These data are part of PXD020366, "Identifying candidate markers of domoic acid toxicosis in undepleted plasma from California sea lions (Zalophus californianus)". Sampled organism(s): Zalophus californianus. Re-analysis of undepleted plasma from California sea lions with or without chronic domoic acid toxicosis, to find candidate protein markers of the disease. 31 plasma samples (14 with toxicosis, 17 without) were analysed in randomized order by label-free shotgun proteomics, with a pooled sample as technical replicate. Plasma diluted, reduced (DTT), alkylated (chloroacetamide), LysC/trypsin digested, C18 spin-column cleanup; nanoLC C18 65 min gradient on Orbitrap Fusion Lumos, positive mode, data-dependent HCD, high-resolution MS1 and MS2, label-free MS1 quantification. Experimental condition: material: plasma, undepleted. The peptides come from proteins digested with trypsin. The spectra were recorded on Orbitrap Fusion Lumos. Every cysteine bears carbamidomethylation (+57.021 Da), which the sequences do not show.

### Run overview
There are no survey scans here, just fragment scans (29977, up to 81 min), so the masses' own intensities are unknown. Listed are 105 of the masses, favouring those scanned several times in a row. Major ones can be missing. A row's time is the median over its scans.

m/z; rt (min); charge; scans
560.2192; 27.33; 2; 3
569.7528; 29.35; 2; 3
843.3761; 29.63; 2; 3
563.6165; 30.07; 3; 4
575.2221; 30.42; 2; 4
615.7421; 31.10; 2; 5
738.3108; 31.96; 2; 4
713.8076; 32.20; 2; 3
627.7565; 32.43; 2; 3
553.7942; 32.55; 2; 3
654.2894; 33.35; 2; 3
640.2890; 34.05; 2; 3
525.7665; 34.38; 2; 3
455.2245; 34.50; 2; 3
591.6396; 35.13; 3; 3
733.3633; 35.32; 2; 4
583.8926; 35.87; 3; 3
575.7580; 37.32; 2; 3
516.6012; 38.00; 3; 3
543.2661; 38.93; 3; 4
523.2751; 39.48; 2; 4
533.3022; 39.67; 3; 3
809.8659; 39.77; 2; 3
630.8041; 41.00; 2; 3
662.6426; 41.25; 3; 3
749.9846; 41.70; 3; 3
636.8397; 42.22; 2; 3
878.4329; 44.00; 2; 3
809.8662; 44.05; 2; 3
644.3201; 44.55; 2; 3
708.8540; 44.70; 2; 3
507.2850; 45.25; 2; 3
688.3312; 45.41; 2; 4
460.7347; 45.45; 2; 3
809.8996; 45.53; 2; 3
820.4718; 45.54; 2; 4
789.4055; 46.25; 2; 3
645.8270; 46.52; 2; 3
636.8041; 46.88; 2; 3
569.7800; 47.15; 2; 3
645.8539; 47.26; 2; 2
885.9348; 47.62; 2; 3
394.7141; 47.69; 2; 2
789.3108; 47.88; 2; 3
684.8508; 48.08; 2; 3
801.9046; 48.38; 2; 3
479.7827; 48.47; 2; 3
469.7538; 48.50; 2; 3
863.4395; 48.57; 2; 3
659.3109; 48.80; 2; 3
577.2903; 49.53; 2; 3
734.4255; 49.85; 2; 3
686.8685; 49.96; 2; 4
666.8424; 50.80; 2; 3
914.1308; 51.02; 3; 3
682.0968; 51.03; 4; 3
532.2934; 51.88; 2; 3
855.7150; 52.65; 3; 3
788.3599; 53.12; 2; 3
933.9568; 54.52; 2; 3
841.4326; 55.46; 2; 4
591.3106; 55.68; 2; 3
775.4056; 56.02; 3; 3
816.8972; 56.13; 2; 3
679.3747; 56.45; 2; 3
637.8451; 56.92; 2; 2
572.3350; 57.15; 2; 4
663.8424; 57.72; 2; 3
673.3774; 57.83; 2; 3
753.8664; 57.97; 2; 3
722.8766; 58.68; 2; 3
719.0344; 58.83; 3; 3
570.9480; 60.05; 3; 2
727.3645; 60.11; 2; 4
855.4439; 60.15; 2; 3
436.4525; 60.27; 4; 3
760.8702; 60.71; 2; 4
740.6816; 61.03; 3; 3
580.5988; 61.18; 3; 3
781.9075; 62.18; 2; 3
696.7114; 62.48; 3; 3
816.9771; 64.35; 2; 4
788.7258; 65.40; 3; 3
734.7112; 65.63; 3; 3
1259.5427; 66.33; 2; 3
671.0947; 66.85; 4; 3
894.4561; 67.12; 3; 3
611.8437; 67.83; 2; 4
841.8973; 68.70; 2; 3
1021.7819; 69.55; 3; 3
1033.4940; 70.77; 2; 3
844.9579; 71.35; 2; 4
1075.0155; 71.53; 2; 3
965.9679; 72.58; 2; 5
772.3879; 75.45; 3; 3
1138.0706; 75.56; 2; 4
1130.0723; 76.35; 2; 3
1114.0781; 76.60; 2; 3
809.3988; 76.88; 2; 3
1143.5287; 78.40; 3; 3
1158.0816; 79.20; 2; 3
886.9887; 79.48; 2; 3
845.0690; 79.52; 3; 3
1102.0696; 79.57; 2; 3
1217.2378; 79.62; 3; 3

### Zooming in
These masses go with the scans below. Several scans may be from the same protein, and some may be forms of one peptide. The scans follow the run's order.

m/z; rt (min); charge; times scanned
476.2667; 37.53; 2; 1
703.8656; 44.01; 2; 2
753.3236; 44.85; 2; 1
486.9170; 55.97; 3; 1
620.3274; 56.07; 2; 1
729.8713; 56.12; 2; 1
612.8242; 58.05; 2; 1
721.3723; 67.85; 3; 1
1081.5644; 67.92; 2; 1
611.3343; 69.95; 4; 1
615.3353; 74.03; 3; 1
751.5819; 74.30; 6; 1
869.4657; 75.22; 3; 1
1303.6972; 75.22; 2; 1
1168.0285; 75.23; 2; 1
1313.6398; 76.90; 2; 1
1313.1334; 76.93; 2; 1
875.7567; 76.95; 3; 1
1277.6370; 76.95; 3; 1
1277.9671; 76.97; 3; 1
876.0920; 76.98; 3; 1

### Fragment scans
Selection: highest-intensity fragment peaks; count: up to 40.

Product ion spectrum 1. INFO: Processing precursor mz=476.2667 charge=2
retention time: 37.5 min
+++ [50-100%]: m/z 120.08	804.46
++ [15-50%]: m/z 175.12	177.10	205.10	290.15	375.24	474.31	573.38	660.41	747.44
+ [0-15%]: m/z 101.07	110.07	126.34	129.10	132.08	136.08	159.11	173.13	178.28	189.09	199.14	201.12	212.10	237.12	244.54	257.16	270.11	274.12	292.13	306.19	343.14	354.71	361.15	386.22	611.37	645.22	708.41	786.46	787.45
Suggested sequence: FGSSVVTVR, probability 0.99
Protein: Phosphatidylinositol-glycan-specific phospholipase D (GPLD1, A0A6J2DMD4)
Fragment ions: 120.08 (F immonium) | 804.46 (y8) | 474.31 (y4) | 747.44 (y7) | 205.10 (b2) | 660.41 (y6) | 573.38 (y5) | 175.12 (y1) | 375.24 (y3) | 177.10 (a2) | 173.13 (internal VT-CO) | 361.15 (b4-H2O) | 274.12 (b3-H2O) | 201.12 (internal VT) | 292.13 (b3) | 257.16 (y2-NH3)

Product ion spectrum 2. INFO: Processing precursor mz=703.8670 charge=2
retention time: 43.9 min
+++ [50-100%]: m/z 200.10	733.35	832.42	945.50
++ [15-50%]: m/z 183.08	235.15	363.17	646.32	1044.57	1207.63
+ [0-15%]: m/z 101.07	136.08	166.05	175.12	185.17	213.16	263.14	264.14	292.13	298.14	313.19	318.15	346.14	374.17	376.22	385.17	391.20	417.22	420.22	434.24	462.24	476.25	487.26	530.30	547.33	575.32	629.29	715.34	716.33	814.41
Suggested sequence: AQYVLVSPEASSR, probability 0.99
Protein: Phosphatidylinositol-glycan-specific phospholipase D (GPLD1, A0A6J2DMD4)
Fragment ions: 945.50 (y9) | 200.10 (b2) | 733.35 (y7) | 832.42 (y8) | 363.17 (b3) | 1207.63 (y11) | 1044.57 (y10) | 646.32 (y6) | 183.08 (b2-NH3) | 235.15 (internal YV-CO) | 263.14 (internal YV) | 420.22 (y4) | 462.24 (b4) | 136.08 (Y immonium) | 376.22 (internal YVL) | 175.12 (y1) | 434.24 (a4) | 629.29 (y6-NH3) | 575.32 (b5) | 391.20 (internal QYV) | 716.33 (y7-NH3) | 213.16 (internal VL) | 385.17 (internal SPEA) | 346.14 (b3-NH3) | 292.13 (internal QY) | 715.34 (y7-H2O) | 547.33 (a5) | 814.41 (y8-H2O) | 185.17 (internal VL-CO) | 298.14 (internal PEA) | 101.07 (Q immonium)

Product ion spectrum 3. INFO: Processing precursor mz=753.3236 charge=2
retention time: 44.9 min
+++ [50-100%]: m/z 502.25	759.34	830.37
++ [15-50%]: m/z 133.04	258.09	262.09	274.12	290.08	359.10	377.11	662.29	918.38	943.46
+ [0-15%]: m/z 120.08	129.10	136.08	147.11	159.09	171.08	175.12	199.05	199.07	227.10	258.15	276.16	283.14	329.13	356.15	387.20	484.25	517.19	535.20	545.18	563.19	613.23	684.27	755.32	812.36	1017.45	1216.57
Suggested sequence: CESWIAPCPEEK, probability 0.99
Protein: Phosphatidylinositol-glycan-specific phospholipase D (GPLD1, A0A6J2DMD4)
Fragment ions: 759.34 (y6) | 502.25 (y4) | 830.37 (y7) | 377.11 (b3) | 290.08 (b2) | 359.10 (b3-H2O) | 262.09 (a2) | 662.29 (y5) | 274.12 (internal SW) | 258.09 (internal PC) | 133.04 (a1) | 943.46 (y8) | 276.16 (y2) | 356.15 (internal PEE) | 545.18 (b4-H2O) | 1216.57 (y10) | 159.09 (W immonium) | 812.36 (y7-H2O) | 535.20 (a4) | 613.23 (internal PCPEE) | 258.15 (y2-H2O) | 147.11 (y1) | 563.19 (b4) | 329.13 (internal APC) | 484.25 (y4-H2O) | 129.10 (y1-H2O) | 227.10 (internal PE)

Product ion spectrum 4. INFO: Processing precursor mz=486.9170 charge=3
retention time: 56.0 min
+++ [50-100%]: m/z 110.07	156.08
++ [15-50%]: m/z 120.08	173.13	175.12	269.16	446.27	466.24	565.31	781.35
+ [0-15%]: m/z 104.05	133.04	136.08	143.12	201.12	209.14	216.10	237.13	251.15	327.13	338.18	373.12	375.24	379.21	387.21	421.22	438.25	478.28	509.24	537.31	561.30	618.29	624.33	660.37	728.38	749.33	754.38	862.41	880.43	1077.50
Suggested sequence: LSGALHVYSFDLH, probability 0.99
Protein: Phosphatidylinositol-glycan-specific phospholipase D (GPLD1, A0A6J2DMD4)
Fragment ions: 156.08 (y1) | 110.07 (H immonium) | 269.16 (y2) | 173.13 (a2) | 120.08 (F immonium) | 781.35 (y6) | 136.08 (Y immonium) | 251.15 (y2-H2O) | 216.10 (internal SGA) | 880.43 (y7) | 201.12 (b2) | 237.13 (internal HV) | 209.14 (internal HV-CO) | 379.21 (internal GALH) | 618.29 (y5) | 509.24 (y8++) | 862.41 (y7-H2O)

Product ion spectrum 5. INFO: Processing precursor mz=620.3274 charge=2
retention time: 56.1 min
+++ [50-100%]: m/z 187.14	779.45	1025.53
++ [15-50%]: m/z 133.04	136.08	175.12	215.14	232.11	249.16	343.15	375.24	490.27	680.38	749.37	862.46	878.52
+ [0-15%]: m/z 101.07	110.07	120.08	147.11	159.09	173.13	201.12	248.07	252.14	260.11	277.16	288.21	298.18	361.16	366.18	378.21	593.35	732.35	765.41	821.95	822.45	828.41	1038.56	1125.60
Suggested sequence: no reliable match

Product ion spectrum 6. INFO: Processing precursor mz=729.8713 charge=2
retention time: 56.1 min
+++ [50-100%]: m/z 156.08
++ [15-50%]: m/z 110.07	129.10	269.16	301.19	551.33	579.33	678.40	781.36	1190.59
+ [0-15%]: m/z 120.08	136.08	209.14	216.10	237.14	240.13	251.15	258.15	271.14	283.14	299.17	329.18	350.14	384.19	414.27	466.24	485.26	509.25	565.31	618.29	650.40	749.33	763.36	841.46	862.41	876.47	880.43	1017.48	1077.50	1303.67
The same neutral mass as scan 4, in a different charge state and at about the same time. The peaks in common include that scan's y1, y2, y5, y6, y7 and y8++.
Suggested sequence: LSGALHVYSFDLH, probability 0.99
Protein: Phosphatidylinositol-glycan-specific phospholipase D (GPLD1, A0A6J2DMD4)
Fragment ions: 156.08 (y1) | 110.07 (H immonium) | 269.16 (y2) | 579.33 (b6) | 301.19 (a4) | 1190.59 (b11) | 781.36 (y6) | 678.40 (b7) | 551.33 (a6) | 251.15 (y2-H2O) | 880.43 (y7) | 329.18 (b4) | 1017.48 (y8) | 240.13 (b3-H2O) | 237.14 (internal HV) | 862.41 (y7-H2O) | 216.10 (internal SGA) | 618.29 (y5) | 209.14 (internal HV-CO) | 841.46 (b8) | 650.40 (a7) | 1303.67 (b12) | 384.19 (y3) | 509.25 (y8++) | 136.08 (Y immonium) | 258.15 (b3) | 350.14 (internal SFD) | 120.08 (F immonium)

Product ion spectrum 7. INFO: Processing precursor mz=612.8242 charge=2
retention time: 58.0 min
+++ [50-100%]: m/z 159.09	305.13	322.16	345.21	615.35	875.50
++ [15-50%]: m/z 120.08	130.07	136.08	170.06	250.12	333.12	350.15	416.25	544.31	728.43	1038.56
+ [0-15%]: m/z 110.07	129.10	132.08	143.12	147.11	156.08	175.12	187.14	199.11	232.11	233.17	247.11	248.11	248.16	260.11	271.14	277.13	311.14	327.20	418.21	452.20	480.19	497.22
Suggested sequence: WYFIAGAAPTK, probability 0.99
Protein: Apolipoprotein M (APOM, A0A6J2E0J2)
Fragment ions: 345.21 (y3) | 322.16 (a2) | 875.50 (y9) | 615.35 (y7) | 159.09 (W immonium) | 350.15 (b2) | 728.43 (y8) | 544.31 (y6) | 416.25 (y4) | 120.08 (F immonium) | 1038.56 (y10) | 136.08 (Y immonium) | 248.16 (y2) | 147.11 (y1) | 497.22 (b3) | 327.20 (y3-H2O) | 271.14 (internal AGAA) | 129.10 (y1-H2O) | 199.11 (internal PT) | 311.14 (internal YF)

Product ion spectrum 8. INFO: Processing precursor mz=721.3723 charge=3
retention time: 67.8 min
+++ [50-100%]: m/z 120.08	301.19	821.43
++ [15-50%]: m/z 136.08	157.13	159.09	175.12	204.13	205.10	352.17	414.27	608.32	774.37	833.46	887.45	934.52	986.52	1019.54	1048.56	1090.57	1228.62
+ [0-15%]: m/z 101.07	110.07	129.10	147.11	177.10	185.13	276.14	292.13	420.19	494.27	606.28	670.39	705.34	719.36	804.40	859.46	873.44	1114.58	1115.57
Suggested sequence: LAGYMHTLVQNLVNNGYVR, probability 0.90
Protein: Phosphatidylcholine-sterol acyltransferase (LCAT, A0A6J2F7F9)
Fragment ions: 821.43 (y7) | 986.52 (b9) | 1048.56 (y9) | 608.32 (y5) | 136.08 (Y immonium) | 175.12 (y1) | 887.45 (b8) | 157.13 (a2) | 1228.62 (b11) | 774.37 (b7) | 934.52 (y8) | 705.34 (y6-NH3) | 1114.58 (b10) | 185.13 (b2) | 494.27 (y4) | 292.13 (internal AGY) | 101.07 (Q immonium) | 110.07 (H immonium) | 804.40 (y7-NH3)

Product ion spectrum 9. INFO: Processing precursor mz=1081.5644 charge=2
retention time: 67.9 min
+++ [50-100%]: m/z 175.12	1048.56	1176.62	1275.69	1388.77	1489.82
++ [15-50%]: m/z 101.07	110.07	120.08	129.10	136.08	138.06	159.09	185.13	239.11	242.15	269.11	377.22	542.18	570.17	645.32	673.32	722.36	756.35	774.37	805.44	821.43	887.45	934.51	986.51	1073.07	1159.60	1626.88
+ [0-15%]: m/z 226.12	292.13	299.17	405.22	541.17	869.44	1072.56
Same neutral mass as scan 8, in a different charge state and at about the same time. Shared peaks include scan 8's b2, b7, b8, b9, y1, y7, y8 and y9.
Suggested sequence: LAGYMHTLVQNLVNNGYVR, probability 0.99
Protein: Phosphatidylcholine-sterol acyltransferase (LCAT, A0A6J2F7F9)
Fragment ions: 1489.82 (y13) | 1388.77 (y12) | 1176.62 (y10) | 1275.69 (y11) | 175.12 (y1) | 1048.56 (y9) | 110.07 (H immonium) | 1626.88 (y14) | 774.37 (b7) | 722.36 (y6) | 756.35 (b7-H2O) | 377.22 (a4) | 242.15 (b3) | 673.32 (b6) | 136.08 (Y immonium) | 645.32 (a6) | 821.43 (y7) | 1073.07 (parent-NH3++) | 1159.60 (y10-NH3) | 185.13 (b2) | 934.51 (y8) | 986.51 (b9) | 887.45 (b8) | 269.11 (internal MH) | 239.11 (internal HT) | 101.07 (Q immonium) | 805.44 (y14-NH3++) | 869.44 (b8-H2O) | 405.22 (b4) | 1072.56 (parent-H2O++) | 292.13 (internal AGY)

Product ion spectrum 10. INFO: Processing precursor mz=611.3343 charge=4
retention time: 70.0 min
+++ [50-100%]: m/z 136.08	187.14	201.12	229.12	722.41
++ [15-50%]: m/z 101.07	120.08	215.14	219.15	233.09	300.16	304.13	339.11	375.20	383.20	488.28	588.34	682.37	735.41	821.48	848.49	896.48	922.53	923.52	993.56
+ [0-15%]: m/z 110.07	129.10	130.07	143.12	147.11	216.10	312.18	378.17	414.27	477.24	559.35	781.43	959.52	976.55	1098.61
Suggested sequence: TIYSAIGIDLASHGFIVAAVEHR picked at isotope +2, probability 0.90
Protein: Platelet-activating factor acetylhydrolase (PLA2G7, A0A6J2DSS9)
Fragment ions: 187.14 (a2) | 136.08 (Y immonium) | 120.08 (F immonium) | 896.48 (y17++) | 215.14 (b2) | 682.37 (y6) | 300.16 (internal DLA) | 1098.61 (y10) | 781.43 (y7) | 312.18 (y2) | 110.07 (H immonium)

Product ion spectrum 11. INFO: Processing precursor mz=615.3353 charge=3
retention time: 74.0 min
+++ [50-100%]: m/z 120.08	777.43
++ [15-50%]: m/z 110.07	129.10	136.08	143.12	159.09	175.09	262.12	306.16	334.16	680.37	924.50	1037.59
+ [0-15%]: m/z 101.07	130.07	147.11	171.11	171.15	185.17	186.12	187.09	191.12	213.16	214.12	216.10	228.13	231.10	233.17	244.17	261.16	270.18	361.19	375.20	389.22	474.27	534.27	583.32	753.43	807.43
Suggested sequence: FWLFNVLFPPHTTPK, probability 0.99
Protein: Phosphatidylcholine-sterol acyltransferase (LCAT, A0A6J2F7F9)
Fragment ions: 120.08 (F immonium) | 777.43 (y7) | 334.16 (b2) | 306.16 (a2) | 924.50 (y8) | 680.37 (y6) | 110.07 (H immonium) | 1037.59 (y9) | 159.09 (W immonium) | 262.12 (internal FN) | 129.10 (y1-H2O) | 389.22 (y7++) | 375.20 (internal LFN) | 213.16 (internal VL) | 361.19 (internal FNV) | 233.17 (internal LF-CO) | 185.17 (internal VL-CO) | 147.11 (y1) | 583.32 (y5) | 534.27 (internal PPHTT) | 244.17 (y2) | 214.12 (internal NV) | 186.12 (internal NV-CO) | 807.43 (b6) | 261.16 (internal LF) | 474.27 (internal LFNV)

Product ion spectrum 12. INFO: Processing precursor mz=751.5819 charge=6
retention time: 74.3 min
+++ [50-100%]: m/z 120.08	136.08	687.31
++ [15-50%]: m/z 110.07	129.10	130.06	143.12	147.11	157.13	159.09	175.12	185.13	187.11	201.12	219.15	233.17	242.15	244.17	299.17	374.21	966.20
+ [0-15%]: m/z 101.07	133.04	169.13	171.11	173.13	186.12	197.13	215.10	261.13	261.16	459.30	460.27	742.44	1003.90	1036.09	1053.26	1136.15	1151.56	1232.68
Suggested sequence: LAGLVEEMHAAYGKPVFLIGHSLGSLHLLYFLLRQPQAWK picked at isotope +1, probability 0.60
Protein: Phosphatidylcholine-sterol acyltransferase (LCAT, A0A6J2F7F9), if the peptide is right
Fragment ions: 120.08 (F immonium) | 136.08 (Y immonium) | 129.10 (y1-H2O) | 110.07 (H immonium) | 157.13 (a2) | 242.15 (b3) | 159.09 (W immonium) | 185.13 (b2) | 147.11 (y1) | 101.07 (Q immonium) | 1232.68 (y21++)

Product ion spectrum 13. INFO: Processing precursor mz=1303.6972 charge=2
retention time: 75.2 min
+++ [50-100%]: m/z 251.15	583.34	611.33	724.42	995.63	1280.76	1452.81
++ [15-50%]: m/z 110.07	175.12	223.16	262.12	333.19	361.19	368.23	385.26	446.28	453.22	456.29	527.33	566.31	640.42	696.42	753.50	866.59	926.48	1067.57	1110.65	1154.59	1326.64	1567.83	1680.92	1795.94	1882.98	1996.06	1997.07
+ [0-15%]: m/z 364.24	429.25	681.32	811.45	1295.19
Suggested sequence: FGGVLHLSDLDGDGLDEIILAAPLR, probability 0.99
Protein: Phosphatidylinositol-glycan-specific phospholipase D (GPLD1, A0A6J2DMD4)
Fragment ions: 611.33 (b6) | 1280.76 (y12) | 1452.81 (y14) | 995.63 (y9) | 251.15 (internal LH) | 583.34 (a6) | 724.42 (b7) | 1882.98 (y18) | 110.07 (H immonium) | 333.19 (a4) | 385.26 (y3) | 696.42 (a7) | 640.42 (y6) | 223.16 (internal LH-CO) | 1680.92 (y16) | 1567.83 (y15) | 456.29 (y4) | 1997.07 (y19 isotope) | 262.12 (b3) | 926.48 (b9) | 527.33 (y5) | 361.19 (b4) | 1154.59 (b11) | 368.23 (y3-NH3) | 175.12 (y1) | 753.50 (y7) | 1996.06 (y19) | 866.59 (y8) | 1795.94 (y17) | 1110.65 (y10) | 1326.64 (b13) | 364.24 (internal LHL) | 1295.19 (parent-NH3++) | 811.45 (b8)

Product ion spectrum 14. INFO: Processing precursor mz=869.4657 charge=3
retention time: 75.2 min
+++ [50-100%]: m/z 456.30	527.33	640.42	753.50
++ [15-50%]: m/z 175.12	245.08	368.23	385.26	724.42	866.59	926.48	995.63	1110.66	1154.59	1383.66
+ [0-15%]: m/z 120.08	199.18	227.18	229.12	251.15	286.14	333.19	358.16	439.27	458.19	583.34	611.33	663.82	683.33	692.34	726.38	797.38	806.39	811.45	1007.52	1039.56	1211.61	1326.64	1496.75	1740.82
The same neutral mass as scan 13, at another charge and at about the same time. Recurring here: scan 13's y3, y4, y5, y6, y7, y8, y9 and y10.
Suggested sequence: FGGVLHLSDLDGDGLDEIILAAPLR, probability 0.99
Protein: Phosphatidylinositol-glycan-specific phospholipase D (GPLD1, A0A6J2DMD4)
Fragment ions: 753.50 (y7) | 640.42 (y6) | 527.33 (y5) | 456.30 (y4) | 1110.66 (y10) | 385.26 (y3) | 866.59 (y8) | 368.23 (y3-NH3) | 245.08 (internal DE) | 1383.66 (b14) | 175.12 (y1) | 1154.59 (b11) | 724.42 (b7) | 995.63 (y9) | 926.48 (b9) | 611.33 (b6) | 120.08 (F immonium) | 1039.56 (b10) | 1326.64 (b13) | 692.34 (b14++) | 806.39 (b16++) | 358.16 (internal LDE) | 286.14 (internal LDG) | 439.27 (y4-NH3) | 199.18 (internal II-CO) | 1496.75 (b15) | 1740.82 (b17) | 811.45 (b8) | 663.82 (b13++) | 797.38 (b16-H2O++) | 1211.61 (b12) | 227.18 (internal II) | 229.12 (internal DL) | 251.15 (internal LH) | 583.34 (a6) | 683.33 (b14-H2O++)

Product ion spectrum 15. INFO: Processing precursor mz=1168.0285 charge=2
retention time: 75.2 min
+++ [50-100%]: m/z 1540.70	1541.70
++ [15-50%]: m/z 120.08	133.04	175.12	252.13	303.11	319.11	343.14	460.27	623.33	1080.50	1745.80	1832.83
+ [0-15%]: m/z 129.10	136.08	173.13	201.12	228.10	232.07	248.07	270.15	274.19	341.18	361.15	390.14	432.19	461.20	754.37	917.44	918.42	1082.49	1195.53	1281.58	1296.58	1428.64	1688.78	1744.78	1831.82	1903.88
Suggested sequence: not identified

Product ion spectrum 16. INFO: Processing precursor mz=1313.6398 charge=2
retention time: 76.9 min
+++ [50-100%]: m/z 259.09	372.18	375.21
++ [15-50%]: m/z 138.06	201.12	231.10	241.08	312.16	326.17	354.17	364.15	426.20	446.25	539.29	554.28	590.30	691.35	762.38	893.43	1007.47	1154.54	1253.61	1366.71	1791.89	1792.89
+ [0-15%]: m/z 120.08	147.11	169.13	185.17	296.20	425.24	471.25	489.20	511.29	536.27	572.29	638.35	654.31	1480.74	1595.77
Suggested sequence: EELVTFDPVDNIVFNMATGSAPMK picked at isotope +1, probability 0.99
Protein: Apolipoprotein M (APOM, A0A6J2E0J2)
Fragment ions: 259.09 (b2) | 372.18 (b3) | 375.21 (y3) | 1154.54 (y11) | 1253.61 (y12) | 354.17 (b3-H2O) | 691.35 (y7) | 762.38 (y8) | 1792.89 (y17 isotope) | 1007.47 (y10) | 539.29 (internal PVDNI) | 590.30 (y6) | 312.16 (internal DPV) | 1791.89 (y17) | 446.25 (y4) | 426.20 (internal PVDN) | 893.43 (y9) | 241.08 (b2-H2O) | 231.10 (a2) | 554.28 (b5-H2O) | 364.15 (internal TFD) | 201.12 (internal VT) | 1480.74 (y14) | 638.35 (internal PVDNIV) | 120.08 (F immonium) | 1595.77 (y15) | 572.29 (b5) | 147.11 (y1) | 471.25 (b4)

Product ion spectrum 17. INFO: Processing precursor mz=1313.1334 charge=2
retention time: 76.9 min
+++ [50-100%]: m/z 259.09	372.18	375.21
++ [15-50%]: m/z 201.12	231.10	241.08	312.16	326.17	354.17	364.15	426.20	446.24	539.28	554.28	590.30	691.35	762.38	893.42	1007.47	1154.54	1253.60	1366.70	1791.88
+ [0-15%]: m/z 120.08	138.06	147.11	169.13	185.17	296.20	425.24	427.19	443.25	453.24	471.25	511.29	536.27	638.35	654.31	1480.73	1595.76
Suggested sequence: EELVTFDPVDNIVFNMATGSAPMK, probability 0.99
Protein: Apolipoprotein M (APOM, A0A6J2E0J2)
Fragment ions: 259.09 (b2) | 372.18 (b3) | 375.21 (y3) | 1154.54 (y11) | 354.17 (b3-H2O) | 1253.60 (y12) | 1007.47 (y10) | 691.35 (y7) | 762.38 (y8) | 590.30 (y6) | 539.28 (internal PVDNI) | 1791.88 (y17) | 893.42 (y9) | 446.24 (y4) | 231.10 (a2) | 426.20 (internal PVDN) | 364.15 (internal TFD) | 201.12 (internal VT) | 312.16 (internal DPV) | 241.08 (b2-H2O) | 554.28 (b5-H2O) | 1366.70 (y13) | 471.25 (b4) | 638.35 (internal PVDNIV) | 1480.73 (y14) | 147.11 (y1) | 1595.76 (y15) | 120.08 (F immonium) | 443.25 (a4) | 453.24 (b4-H2O)

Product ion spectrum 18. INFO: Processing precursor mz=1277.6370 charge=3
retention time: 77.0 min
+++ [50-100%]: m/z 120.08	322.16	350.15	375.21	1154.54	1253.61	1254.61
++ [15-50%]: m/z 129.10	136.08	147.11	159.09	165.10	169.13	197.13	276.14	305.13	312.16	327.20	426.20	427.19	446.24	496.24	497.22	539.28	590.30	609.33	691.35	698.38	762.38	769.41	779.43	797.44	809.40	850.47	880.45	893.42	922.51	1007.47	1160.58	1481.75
Against scan 17, this peptide measures about 1205.64 Da heavier. Recurring here: scan 17's y4, y6, y7, y8, y9, y10, y11 and y12.
Suggested sequence: WYFIAGAAPTKEELVTFDPVDNIVFNMATGSAPMK, probability 0.90
Protein: Apolipoprotein M (APOM, A0A6J2E0J2)
Fragment ions: 375.21 (y3) | 120.08 (F immonium) | 350.15 (b2) | 322.16 (a2) | 1154.54 (y11) | 1254.61 (y12 isotope) | 1253.61 (y12) | 497.22 (b3) | 426.20 (internal PVDN) | 312.16 (internal DPV) | 691.35 (y7) | 159.09 (W immonium) | 539.28 (internal PVDNI) | 169.13 (internal PV-CO) | 129.10 (y1-H2O) | 1007.47 (y10) | 590.30 (y6) | 446.24 (y4) | 136.08 (Y immonium) | 762.38 (y8) | 698.38 (internal PTKEEL) | 147.11 (y1) | 197.13 (internal PV) | 327.20 (internal PTK) | 893.42 (y9) | 809.40 (b7)

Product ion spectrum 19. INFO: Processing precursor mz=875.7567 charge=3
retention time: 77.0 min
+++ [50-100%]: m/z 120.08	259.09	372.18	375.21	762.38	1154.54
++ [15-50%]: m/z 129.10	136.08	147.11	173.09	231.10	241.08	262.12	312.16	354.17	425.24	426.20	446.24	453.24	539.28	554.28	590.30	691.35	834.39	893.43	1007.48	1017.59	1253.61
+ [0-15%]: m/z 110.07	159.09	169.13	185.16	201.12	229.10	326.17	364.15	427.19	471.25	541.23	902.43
The same neutral mass as scan 17, at another charge and at about the same time. Shared peaks include that scan's y4, y6, y7, y8, y9, y10, y11 and y12.
Suggested sequence: EELVTFDPVDNIVFNMATGSAPMK, probability 0.99
Protein: Apolipoprotein M (APOM, A0A6J2E0J2)
Fragment ions: 375.21 (y3) | 120.08 (F immonium) | 259.09 (b2) | 1154.54 (y11) | 372.18 (b3) | 762.38 (y8) | 691.35 (y7) | 590.30 (y6) | 1253.61 (y12) | 354.17 (b3-H2O) | 426.20 (internal PVDN) | 1007.48 (y10) | 312.16 (internal DPV) | 539.28 (internal PVDNI) | 446.24 (y4) | 129.10 (y1-H2O) | 893.43 (y9) | 231.10 (a2) | 834.39 (b7) | 147.11 (y1) | 262.12 (internal FN) | 453.24 (b4-H2O) | 554.28 (b5-H2O) | 241.08 (b2-H2O) | 173.09 (internal AT) | 471.25 (b4) | 427.19 (internal DPVD) | 364.15 (internal TFD) | 201.12 (internal VT) | 229.10 (internal PM)

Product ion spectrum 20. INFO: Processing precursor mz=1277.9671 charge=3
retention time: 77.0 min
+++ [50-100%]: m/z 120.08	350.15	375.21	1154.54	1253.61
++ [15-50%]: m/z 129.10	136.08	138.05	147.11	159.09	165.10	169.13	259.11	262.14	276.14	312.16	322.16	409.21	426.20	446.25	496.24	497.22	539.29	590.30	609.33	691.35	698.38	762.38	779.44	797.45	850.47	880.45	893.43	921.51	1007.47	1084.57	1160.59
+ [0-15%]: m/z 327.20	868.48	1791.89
Suggested sequence: WYFIAGAAPTKEELVTFDPVDNIVFNMATGSAPMK picked at isotope +1, probability 0.90
Protein: Apolipoprotein M (APOM, A0A6J2E0J2)
Fragment ions: 120.08 (F immonium) | 375.21 (y3) | 1253.61 (y12) | 1154.54 (y11) | 350.15 (b2) | 322.16 (a2) | 497.22 (b3) | 159.09 (W immonium) | 1007.47 (y10) | 691.35 (y7) | 762.38 (y8) | 590.30 (y6) | 539.29 (internal PVDNI) | 129.10 (y1-H2O) | 312.16 (internal DPV) | 426.20 (internal PVDN) | 446.25 (y4) | 136.08 (Y immonium) | 698.38 (internal PTKEEL) | 147.11 (y1) | 880.45 (b16-H2O++) | 893.43 (y9) | 1791.89 (y17) | 327.20 (internal PTK)

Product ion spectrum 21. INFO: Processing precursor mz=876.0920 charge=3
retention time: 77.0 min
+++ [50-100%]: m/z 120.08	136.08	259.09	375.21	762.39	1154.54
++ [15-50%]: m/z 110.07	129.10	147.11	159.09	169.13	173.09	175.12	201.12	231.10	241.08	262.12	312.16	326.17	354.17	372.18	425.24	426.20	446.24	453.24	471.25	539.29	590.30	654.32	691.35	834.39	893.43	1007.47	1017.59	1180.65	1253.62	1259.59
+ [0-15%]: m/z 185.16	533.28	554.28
Suggested sequence: EELVTFDPVDNIVFNMATGSAPMK picked at isotope +1, probability 0.99
Protein: Apolipoprotein M (APOM, A0A6J2E0J2)
Fragment ions: 375.21 (y3) | 120.08 (F immonium) | 259.09 (b2) | 762.39 (y8) | 1154.54 (y11) | 372.18 (b3) | 691.35 (y7) | 1253.62 (y12) | 129.10 (y1-H2O) | 426.20 (internal PVDN) | 1007.47 (y10) | 354.17 (b3-H2O) | 590.30 (y6) | 312.16 (internal DPV) | 446.24 (y4) | 893.43 (y9) | 539.29 (internal PVDNI) | 231.10 (a2) | 173.09 (internal AT) | 147.11 (y1) | 262.12 (internal FN) | 241.08 (b2-H2O) | 453.24 (b4-H2O) | 834.39 (b7) | 201.12 (internal VT) | 471.25 (b4) | 1259.59 (b11) | 554.28 (b5-H2O) | 533.28 (y5)

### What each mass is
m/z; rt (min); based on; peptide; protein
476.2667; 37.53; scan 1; FGSSVVTVR; GPLD1
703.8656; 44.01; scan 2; AQYVLVSPEASSR; GPLD1
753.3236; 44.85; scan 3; CESWIAPCPEEK; GPLD1
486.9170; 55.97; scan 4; LSGALHVYSFDLH; GPLD1
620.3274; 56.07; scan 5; no label; -
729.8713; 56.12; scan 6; LSGALHVYSFDLH; GPLD1
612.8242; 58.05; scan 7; WYFIAGAAPTK; APOM
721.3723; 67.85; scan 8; LAGYMHTLVQNLVNNGYVR; LCAT
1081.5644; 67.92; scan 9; LAGYMHTLVQNLVNNGYVR; LCAT
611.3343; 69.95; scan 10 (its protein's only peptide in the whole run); TIYSAIGIDLASHGFIVAAVEHR picked at isotope +2; PLA2G7 (rests on one peptide)
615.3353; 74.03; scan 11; FWLFNVLFPPHTTPK; LCAT
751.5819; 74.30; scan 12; LAGLVEEMHAAYGKPVFLIGHSLGSLHLLYFLLRQPQAWK picked at isotope +1 (uncertain); LCAT, if the peptide is right
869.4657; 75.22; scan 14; FGGVLHLSDLDGDGLDEIILAAPLR; GPLD1
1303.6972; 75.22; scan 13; FGGVLHLSDLDGDGLDEIILAAPLR; GPLD1
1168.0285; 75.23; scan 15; no label; -
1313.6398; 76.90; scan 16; EELVTFDPVDNIVFNMATGSAPMK picked at isotope +1; APOM
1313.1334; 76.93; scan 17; EELVTFDPVDNIVFNMATGSAPMK; APOM
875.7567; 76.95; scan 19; EELVTFDPVDNIVFNMATGSAPMK; APOM
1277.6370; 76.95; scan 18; WYFIAGAAPTKEELVTFDPVDNIVFNMATGSAPMK; APOM
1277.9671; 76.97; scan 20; WYFIAGAAPTKEELVTFDPVDNIVFNMATGSAPMK picked at isotope +1; APOM
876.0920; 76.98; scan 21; EELVTFDPVDNIVFNMATGSAPMK picked at isotope +1; APOM

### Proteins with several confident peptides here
- Scans 1, 2, 3, 4, 6, 13 and 14: 5 peptides of Phosphatidylinositol-glycan-specific phospholipase D (GPLD1, A0A6J2DMD4). These scans cover residues 721-745, 778-811 and 831-843 of its 843 residues.
- Scans 7, 16, 17, 18, 19, 20 and 21: 3 peptides of Apolipoprotein M (APOM, A0A6J2E0J2). These scans cover residues 47-81 of its 188 residues.
- Scans 8, 9 and 11: 2 peptides of Phosphatidylcholine-sterol acyltransferase (LCAT, A0A6J2F7F9). These scans cover residues 25-39 and 141-159 of its 440 residues. Scan 12 may belong here too.